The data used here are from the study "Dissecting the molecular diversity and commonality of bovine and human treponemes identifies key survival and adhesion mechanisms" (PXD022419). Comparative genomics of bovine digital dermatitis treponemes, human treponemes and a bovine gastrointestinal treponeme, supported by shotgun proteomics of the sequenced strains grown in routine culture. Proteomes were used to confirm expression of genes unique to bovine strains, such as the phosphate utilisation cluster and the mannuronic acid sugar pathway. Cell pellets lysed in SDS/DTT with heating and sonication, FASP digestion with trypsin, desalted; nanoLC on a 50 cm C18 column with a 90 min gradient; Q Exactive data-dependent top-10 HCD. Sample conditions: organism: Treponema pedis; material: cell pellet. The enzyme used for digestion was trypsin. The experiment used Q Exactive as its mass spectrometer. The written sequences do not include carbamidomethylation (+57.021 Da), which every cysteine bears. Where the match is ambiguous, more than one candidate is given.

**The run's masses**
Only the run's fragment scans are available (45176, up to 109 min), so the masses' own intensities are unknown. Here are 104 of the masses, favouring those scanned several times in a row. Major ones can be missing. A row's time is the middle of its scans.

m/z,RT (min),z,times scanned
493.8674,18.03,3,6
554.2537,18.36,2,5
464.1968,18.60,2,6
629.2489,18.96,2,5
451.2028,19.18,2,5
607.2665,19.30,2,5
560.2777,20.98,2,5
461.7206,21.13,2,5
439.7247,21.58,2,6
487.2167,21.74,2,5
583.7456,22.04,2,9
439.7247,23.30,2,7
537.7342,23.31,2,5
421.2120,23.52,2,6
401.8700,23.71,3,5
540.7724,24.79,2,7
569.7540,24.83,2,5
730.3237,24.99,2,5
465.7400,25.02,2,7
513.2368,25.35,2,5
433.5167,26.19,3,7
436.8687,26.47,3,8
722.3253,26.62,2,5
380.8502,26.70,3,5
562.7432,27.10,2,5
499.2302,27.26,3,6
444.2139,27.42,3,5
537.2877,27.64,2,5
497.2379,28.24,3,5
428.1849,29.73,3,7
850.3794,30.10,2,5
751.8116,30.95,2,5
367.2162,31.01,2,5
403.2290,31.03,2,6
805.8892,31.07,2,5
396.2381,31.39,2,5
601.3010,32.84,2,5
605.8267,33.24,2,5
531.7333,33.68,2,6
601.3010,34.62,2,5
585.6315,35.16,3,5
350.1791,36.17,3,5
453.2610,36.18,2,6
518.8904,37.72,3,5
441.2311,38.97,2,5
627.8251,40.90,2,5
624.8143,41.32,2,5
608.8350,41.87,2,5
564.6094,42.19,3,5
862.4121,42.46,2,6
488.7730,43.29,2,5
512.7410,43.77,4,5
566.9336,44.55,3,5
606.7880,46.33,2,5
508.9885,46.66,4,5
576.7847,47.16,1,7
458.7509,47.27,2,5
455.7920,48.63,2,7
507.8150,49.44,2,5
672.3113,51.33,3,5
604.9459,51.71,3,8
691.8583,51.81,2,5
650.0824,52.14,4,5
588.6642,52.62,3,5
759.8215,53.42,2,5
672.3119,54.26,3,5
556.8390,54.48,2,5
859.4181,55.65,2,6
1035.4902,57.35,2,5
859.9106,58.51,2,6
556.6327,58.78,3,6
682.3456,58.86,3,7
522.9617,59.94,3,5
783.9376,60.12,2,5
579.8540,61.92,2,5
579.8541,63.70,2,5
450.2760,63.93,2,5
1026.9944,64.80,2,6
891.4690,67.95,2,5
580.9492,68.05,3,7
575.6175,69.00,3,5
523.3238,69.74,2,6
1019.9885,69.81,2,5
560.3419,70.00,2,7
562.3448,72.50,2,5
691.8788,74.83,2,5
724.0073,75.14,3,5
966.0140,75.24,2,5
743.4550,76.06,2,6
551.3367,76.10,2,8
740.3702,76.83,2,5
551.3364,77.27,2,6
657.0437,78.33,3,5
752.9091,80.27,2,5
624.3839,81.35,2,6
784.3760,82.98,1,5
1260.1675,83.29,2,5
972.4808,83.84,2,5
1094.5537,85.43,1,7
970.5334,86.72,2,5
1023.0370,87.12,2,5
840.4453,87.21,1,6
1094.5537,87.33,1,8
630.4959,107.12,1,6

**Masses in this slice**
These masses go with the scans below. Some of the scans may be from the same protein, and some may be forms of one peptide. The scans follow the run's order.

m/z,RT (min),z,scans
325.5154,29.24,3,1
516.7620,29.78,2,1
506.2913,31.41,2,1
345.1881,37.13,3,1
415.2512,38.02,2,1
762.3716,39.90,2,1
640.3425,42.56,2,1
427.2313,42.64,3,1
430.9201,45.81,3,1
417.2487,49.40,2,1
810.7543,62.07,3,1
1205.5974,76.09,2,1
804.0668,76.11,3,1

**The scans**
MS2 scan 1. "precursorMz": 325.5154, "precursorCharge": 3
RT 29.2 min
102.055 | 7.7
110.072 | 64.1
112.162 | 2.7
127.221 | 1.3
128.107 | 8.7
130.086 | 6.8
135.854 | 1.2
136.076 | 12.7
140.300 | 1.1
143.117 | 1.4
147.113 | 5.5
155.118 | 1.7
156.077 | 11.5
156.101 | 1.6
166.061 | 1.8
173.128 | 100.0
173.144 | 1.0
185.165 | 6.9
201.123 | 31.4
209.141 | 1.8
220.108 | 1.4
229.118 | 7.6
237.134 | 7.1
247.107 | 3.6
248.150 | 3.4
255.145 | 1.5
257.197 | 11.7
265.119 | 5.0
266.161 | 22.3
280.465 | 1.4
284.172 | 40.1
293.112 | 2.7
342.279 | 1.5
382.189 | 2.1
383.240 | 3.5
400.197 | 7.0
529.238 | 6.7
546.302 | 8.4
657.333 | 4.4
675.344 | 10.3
Matched peaks: nothing assigned
Candidate: unassigned

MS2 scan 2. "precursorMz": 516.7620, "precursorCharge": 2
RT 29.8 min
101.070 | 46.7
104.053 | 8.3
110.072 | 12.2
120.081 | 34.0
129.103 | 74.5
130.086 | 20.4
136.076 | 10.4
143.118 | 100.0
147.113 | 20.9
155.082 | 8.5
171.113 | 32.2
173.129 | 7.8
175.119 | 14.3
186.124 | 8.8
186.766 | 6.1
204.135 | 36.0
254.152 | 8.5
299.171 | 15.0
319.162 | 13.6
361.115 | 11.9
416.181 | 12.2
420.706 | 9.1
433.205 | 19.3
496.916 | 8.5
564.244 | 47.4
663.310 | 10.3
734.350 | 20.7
Matched peaks:
147.113	y1
204.135	y2
319.162	y3
433.205	y4
564.244	y5
663.310	y6
734.350	y7
171.113	b2
299.171	b3
129.103	y1-H2O
130.086	y1-NH3
186.124	y2-H2O
416.181	y4-NH3
143.118	a2
361.115	internal-MND
101.070	immonium Q
104.053	immonium M
Candidate: GLQAVMNDGK
Confidence: almost certain
Alternative assignments: none
From: Flagellar assembly factor FliW (fliW, S6A4R8, Treponema pedis)

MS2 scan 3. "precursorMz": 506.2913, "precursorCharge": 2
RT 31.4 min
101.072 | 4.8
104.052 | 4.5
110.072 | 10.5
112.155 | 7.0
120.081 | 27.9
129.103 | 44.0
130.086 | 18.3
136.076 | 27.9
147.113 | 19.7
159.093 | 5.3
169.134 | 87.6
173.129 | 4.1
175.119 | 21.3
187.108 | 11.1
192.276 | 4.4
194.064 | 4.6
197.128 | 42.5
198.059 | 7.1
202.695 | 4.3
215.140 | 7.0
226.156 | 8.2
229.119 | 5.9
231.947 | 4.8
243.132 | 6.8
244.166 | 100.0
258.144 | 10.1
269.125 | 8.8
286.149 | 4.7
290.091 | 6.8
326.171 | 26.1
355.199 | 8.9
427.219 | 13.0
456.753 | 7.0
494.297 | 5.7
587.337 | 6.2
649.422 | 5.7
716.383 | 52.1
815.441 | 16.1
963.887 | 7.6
Matched peaks:
147.113	y1
244.166	y2
587.337	y5
716.383	y6
815.441	y7
456.753	y8++
197.128	b2
129.103	y1-H2O
130.086	y1-NH3
226.156	y2-H2O
355.199	y3-H2O
169.134	a2
215.140	internal-TL
229.119	internal-VE
243.132	internal-LE
326.171	internal-PVE
427.219	internal-PVET
Candidate: VPVETLEPK
Confidence: almost certain
Alternative assignments: none
From: Cyclic nucleotide-binding protein (TPE_1220, S5ZU60, Treponema pedis)

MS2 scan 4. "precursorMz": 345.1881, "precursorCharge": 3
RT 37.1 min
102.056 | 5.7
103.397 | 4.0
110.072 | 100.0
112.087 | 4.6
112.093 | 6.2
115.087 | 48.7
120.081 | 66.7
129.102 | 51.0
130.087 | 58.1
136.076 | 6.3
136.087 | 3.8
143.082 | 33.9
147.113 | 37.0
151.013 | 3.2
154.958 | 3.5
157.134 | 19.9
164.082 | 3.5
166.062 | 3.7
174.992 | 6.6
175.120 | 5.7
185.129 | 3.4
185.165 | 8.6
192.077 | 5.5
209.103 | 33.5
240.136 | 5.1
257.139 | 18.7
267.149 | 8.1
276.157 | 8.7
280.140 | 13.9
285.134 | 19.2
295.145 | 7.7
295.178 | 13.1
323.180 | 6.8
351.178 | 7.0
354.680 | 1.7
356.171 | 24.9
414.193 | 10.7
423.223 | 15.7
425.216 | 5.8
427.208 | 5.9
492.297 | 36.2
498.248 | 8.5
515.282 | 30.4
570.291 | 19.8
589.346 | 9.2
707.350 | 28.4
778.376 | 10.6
Matched peaks:
147.113	y1
276.157	y2
423.223	y3
570.291	y4
707.350	y5
778.376	y6
425.216	y7++
185.129	b2
129.102	y1-H2O
130.087	y1-NH3
157.134	a2
115.087	internal-AA-CO
143.082	internal-AA
209.103	internal-AH
257.139	internal-HF-CO
267.149	internal-FF-CO
280.140	internal-AAH
285.134	internal-HF
295.145	internal-FF
351.178	internal-AAAH
356.171	internal-AHF
427.208	internal-AAHF
102.056	immonium E
110.072	immonium H
120.081	immonium F
Candidate: IAAAHFFEK
Confidence: almost certain
Alternative assignments: none
From: DNA polymerase III (TPE_2215, S6A8Z5, Treponema pedis)

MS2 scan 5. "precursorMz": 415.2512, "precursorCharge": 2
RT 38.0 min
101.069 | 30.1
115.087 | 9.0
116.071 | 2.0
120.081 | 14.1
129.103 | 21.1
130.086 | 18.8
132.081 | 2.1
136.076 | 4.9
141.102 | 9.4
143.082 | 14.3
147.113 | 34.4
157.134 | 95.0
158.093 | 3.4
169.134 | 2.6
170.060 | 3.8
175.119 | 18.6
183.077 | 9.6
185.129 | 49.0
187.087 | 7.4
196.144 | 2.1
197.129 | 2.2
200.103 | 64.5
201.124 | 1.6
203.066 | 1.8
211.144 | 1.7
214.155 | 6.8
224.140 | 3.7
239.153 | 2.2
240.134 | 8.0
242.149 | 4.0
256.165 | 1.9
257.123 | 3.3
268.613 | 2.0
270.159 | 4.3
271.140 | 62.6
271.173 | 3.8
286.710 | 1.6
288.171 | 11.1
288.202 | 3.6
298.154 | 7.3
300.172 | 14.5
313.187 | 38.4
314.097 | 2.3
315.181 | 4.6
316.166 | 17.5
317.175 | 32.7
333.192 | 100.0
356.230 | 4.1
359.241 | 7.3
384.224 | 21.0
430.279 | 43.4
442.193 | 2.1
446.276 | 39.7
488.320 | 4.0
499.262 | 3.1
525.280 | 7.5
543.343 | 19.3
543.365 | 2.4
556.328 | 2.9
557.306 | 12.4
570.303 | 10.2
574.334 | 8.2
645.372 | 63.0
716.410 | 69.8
Matched peaks:
147.113	y1
333.192	y2
446.276	y3
574.334	y4
645.372	y5
716.410	y6
185.129	b2
256.165	b3
384.224	b4
129.103	y1-H2O
130.086	y1-NH3
315.181	y2-H2O
316.166	y2-NH3
556.328	y4-H2O
557.306	y4-NH3
157.134	a2
356.230	a4
115.087	internal-AA-CO
143.082	internal-AA
200.103	internal-AQ
214.155	internal-QL-CO
242.149	internal-QL
271.140	internal-AAQ
300.172	internal-LW
313.187	internal-AQL
Candidate: LAAQLWK
Confidence: almost certain
Alternative assignments: none
From: TatD family hydrolase (HMPREF9195_02370, A0AA87NK27, Treponema medium)

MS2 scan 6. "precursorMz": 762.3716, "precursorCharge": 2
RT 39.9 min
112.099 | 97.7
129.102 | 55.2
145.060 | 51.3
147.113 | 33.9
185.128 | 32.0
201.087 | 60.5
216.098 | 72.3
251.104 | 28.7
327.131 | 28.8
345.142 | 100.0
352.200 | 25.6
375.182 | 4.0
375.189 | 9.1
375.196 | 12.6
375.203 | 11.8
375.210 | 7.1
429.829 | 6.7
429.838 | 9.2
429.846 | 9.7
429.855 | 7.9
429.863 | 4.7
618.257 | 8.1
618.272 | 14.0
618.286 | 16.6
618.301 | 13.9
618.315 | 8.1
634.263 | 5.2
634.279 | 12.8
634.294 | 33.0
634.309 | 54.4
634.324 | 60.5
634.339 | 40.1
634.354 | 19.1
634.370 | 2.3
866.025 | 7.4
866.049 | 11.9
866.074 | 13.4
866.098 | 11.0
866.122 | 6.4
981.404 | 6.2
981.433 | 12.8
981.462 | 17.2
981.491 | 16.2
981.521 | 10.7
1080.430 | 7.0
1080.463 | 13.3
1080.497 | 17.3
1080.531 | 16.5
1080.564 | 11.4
Matched peaks:
147.113	y1
375.196	y3
618.286	y5
981.462	y8
1080.531	y9
145.060	b2
216.098	b3
345.142	b4
129.102	y1-H2O
327.131	b4-H2O
Candidate: SGAEVVSYLDQNNK
Confidence: almost certain
Alternative assignments: none
From: a variant or close relative of Flagellar hook-associated protein 1 (HMPREF9195_00146, A0AA87TG18, Treponema medium)

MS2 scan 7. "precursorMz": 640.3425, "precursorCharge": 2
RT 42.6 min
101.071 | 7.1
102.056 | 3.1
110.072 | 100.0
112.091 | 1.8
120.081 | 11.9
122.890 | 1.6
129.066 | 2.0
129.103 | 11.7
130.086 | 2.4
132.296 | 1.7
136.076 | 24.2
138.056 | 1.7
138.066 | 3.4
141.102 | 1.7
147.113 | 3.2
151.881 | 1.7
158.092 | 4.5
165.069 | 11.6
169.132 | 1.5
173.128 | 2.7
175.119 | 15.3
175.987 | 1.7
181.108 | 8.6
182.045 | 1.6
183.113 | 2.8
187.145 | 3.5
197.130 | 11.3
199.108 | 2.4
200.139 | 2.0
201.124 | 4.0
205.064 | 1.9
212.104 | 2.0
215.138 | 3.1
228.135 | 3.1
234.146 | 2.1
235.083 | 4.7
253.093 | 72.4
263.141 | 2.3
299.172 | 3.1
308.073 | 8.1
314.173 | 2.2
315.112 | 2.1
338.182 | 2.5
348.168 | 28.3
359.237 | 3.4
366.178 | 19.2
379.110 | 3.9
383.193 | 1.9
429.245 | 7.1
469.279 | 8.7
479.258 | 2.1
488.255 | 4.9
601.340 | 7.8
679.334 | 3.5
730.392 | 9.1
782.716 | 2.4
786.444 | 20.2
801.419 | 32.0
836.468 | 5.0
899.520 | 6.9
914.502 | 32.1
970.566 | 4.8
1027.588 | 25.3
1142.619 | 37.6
Matched peaks:
175.119	y1
488.255	y5
601.340	y6
730.392	y7
801.419	y8
914.502	y9
1027.588	y10
1142.619	y11
253.093	b2
366.178	b3
479.258	b4
679.334	b6
158.092	y1-NH3
235.083	b2-H2O
348.168	b3-H2O
338.182	a3
101.071	internal-AG-CO
129.066	internal-AG
200.139	internal-LN-CO
228.135	internal-LN
299.172	internal-LNA
314.173	internal-LAE
102.056	immonium E
110.072	immonium H
Candidate: HDILAELNAAGR
Confidence: almost certain
Alternative assignments: none
From: Flagellar assembly factor FliW (fliW, S6A4R8, Treponema pedis)

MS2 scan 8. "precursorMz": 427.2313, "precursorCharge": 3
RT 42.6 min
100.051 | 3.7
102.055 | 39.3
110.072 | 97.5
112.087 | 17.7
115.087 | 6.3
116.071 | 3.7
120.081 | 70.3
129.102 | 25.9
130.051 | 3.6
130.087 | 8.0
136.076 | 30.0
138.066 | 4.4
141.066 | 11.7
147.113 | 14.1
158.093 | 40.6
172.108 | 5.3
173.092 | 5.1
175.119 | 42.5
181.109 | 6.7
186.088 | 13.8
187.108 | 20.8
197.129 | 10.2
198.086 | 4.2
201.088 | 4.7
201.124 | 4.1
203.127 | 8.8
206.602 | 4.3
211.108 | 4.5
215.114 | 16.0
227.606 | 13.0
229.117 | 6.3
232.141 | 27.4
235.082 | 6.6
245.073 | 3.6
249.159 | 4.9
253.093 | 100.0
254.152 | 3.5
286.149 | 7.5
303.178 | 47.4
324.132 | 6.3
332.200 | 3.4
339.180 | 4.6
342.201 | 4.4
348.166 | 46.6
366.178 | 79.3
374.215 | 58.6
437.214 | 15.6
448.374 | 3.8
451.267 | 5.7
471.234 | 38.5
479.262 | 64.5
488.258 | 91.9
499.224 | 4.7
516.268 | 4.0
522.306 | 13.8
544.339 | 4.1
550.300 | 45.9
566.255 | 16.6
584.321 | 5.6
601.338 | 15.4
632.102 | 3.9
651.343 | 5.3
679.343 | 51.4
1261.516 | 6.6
Same neutral mass as scan 7, in a different charge state and at about the same time. The peaks in common include scan 7's b2, b3, b4, b6, y1, y5 and y6.
Matched peaks:
175.119	y1
232.141	y2
303.178	y3
374.215	y4
488.258	y5
601.338	y6
253.093	b2
366.178	b3
479.262	b4
550.300	b5
679.343	b6
158.093	y1-NH3
215.114	y2-NH3
286.149	y3-NH3
471.234	y5-NH3
584.321	y6-NH3
235.082	b2-H2O
348.166	b3-H2O
516.268	b10-NH3++
451.267	a4
522.306	a5
651.343	a6
173.092	internal-AE-CO
186.088	internal-NA
201.088	internal-AE
201.124	internal-DI-CO
229.117	internal-DI
342.201	internal-DIL
102.055	immonium E
110.072	immonium H
112.087	immonium R-NH3
Candidate: HDILAELNAAGR
Confidence: almost certain
Alternative assignments: none
From: Flagellar assembly factor FliW (fliW, S6A4R8, Treponema pedis)

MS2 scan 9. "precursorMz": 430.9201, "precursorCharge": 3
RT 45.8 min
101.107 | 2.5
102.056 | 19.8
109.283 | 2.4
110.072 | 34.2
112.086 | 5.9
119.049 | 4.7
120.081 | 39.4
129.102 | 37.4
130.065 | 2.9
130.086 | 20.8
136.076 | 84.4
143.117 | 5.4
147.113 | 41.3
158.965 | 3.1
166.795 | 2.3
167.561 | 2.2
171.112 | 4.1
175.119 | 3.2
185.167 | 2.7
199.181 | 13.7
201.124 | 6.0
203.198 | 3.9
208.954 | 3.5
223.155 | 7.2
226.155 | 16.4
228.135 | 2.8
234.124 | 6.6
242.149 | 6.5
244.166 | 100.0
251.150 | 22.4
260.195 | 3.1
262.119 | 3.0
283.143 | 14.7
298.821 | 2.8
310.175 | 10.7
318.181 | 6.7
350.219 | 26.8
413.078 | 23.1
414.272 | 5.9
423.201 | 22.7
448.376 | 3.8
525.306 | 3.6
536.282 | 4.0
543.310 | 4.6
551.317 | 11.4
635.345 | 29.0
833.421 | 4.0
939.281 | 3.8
Matched peaks:
147.113	y1
244.166	y2
414.272	y4
543.310	y5
350.219	b3
635.345	b6
318.181	b6++
129.102	y1-H2O
130.086	y1-NH3
226.155	y2-H2O
525.306	y5-H2O
185.167	a2
423.201	internal-HIGD
101.107	immonium K
102.056	immonium E
110.072	immonium H
Candidate: VLHIGDIEGLPK
Confidence: highly likely
Alternative assignments: none
From: Isoprenyl transferase (uppS, S5ZPT5, Treponema pedis)

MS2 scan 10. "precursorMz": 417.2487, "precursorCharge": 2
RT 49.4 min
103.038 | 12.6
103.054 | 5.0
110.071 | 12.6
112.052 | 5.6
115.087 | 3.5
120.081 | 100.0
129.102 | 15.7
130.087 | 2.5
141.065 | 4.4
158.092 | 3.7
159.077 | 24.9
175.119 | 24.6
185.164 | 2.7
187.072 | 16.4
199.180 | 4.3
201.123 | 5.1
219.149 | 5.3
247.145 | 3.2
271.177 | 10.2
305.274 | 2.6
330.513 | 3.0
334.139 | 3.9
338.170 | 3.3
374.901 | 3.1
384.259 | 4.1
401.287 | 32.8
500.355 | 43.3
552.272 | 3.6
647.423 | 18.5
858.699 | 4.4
Matched peaks:
175.119	y1
401.287	y3
500.355	y4
647.423	y5
187.072	b2
334.139	b3
158.092	y1-NH3
271.177	y2-NH3
384.259	y3-NH3
159.077	a2
219.149	internal-FV-CO
247.145	internal-FV
120.081	immonium F
Candidate: DAFVILR
Confidence: highly likely
Alternative assignments: none
From: ATP-dependent helicase DinG (TPE_1690, S5ZNL5, Treponema pedis)

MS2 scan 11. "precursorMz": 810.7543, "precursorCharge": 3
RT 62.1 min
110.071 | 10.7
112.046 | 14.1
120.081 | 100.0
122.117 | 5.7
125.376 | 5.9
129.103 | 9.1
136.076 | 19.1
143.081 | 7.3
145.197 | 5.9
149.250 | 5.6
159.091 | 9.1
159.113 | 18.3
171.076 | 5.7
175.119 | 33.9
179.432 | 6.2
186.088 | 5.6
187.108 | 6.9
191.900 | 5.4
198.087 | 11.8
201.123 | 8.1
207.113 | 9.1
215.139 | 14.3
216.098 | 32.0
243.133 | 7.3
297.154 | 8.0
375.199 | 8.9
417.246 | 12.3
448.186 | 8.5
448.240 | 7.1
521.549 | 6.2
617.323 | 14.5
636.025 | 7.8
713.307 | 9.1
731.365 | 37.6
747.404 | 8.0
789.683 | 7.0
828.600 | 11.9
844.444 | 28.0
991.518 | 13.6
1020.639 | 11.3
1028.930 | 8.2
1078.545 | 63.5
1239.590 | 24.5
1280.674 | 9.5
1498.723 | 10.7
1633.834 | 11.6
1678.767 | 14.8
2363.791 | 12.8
Matched peaks:
175.119	y1
417.246	y3
617.323	y5
731.365	y6
844.444	y7
991.518	y8
1078.545	y9
216.098	b2
1239.590	b12
198.087	b2-H2O
297.154	b3-H2O
186.088	internal-NA
201.123	internal-TV
215.139	internal-EL-CO
243.133	internal-EL
375.199	internal-FIN
110.071	immonium H
120.081	immonium F
Candidate: NTVLVAHNAGFDISFINAELER
Confidence: highly likely
Alternative assignments: none
From: DNA polymerase III (TPE_2215, S6A8Z5, Treponema pedis)

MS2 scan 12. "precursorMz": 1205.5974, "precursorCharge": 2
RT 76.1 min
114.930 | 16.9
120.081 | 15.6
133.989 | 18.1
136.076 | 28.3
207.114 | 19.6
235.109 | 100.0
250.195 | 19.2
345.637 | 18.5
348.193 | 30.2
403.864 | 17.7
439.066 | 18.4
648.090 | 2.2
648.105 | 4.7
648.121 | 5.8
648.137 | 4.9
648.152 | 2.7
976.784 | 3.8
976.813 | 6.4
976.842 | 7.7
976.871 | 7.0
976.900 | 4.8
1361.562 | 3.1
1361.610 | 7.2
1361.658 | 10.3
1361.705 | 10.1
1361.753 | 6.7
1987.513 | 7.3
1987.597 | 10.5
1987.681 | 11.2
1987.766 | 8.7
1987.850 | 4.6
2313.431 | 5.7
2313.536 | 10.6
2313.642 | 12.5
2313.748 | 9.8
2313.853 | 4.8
Matched peaks:
1361.705	y11
235.109	b2
348.193	b3
207.114	a2
120.081	immonium F
136.076	immonium Y
Candidate: YALLDSEQEPFIWVQSLEDK
Confidence: about even
Alternative assignments: none
From: Flagellar assembly factor FliW (fliW, S6A4R8, Treponema pedis), if the peptide is right

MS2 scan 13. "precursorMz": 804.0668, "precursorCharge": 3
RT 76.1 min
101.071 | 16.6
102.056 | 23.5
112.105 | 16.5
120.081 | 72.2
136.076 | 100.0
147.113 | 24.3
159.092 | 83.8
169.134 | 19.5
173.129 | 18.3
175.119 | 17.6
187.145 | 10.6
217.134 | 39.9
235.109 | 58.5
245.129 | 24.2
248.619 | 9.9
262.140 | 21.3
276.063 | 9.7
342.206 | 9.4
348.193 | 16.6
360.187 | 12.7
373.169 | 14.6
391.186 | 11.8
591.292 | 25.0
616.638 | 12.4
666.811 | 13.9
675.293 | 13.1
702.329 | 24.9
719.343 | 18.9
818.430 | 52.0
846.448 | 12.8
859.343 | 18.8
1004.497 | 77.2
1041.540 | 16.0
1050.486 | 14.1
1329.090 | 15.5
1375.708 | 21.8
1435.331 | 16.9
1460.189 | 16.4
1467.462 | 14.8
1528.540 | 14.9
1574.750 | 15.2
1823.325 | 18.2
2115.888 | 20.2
Matched peaks:
147.113	y1
262.140	y2
391.186	y3
591.292	y5
719.343	y6
360.187	y6++
818.430	y7
1004.497	y8
235.109	b2
348.193	b3
373.169	y3-H2O
702.329	y6-NH3
1574.750	b13-H2O
217.134	internal-PF-CO
245.129	internal-PF
342.206	internal-LLD
101.071	immonium Q
102.056	immonium E
120.081	immonium F
136.076	immonium Y
159.092	immonium W
Candidate: YALLDSEQEPFIWVQSLEDK
Confidence: highly likely
Alternative assignments: none
From: Flagellar assembly factor FliW (fliW, S6A4R8, Treponema pedis)

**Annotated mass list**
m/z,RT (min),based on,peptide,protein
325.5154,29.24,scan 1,unknown,-
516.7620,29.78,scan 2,GLQAVMNDGK,fliW
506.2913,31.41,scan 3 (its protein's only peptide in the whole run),VPVETLEPK,Cyclic nucleotide-binding protein (S5ZU60) (rests on one peptide)
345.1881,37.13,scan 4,IAAAHFFEK,DNA polymerase III (S6A8Z5)
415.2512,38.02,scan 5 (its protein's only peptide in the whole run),LAAQLWK,TatD family hydrolase (A0AA87NK27) (rests on one peptide)
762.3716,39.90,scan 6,SGAEVVSYLDQNNK,a variant or close relative of Flagellar hook-associated protein 1 (A0AA87TG18)
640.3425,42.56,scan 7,HDILAELNAAGR,fliW
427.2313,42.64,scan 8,HDILAELNAAGR,fliW
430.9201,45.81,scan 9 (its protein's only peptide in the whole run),VLHIGDIEGLPK,uppS (rests on one peptide)
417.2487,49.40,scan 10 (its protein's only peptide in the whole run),DAFVILR,ATP-dependent helicase DinG (S5ZNL5) (rests on one peptide)
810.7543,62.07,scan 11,NTVLVAHNAGFDISFINAELER,DNA polymerase III (S6A8Z5)
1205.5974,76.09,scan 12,YALLDSEQEPFIWVQSLEDK (uncertain),"fliW, if the peptide is right"
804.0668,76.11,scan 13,YALLDSEQEPFIWVQSLEDK,fliW

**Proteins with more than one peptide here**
- Scans 2, 7, 8 and 13: 3 peptides of Flagellar assembly factor FliW (fliW, S6A4R8, Treponema pedis). These scans cover residues 37-56, 124-133 and 138-149 of its 150 residues. Scan 12 may belong here too.
- Scans 4 and 11: 2 peptides of DNA polymerase III (TPE_2215, S6A8Z5, Treponema pedis). These scans cover residues 94-115 and 174-182 of its 217 residues.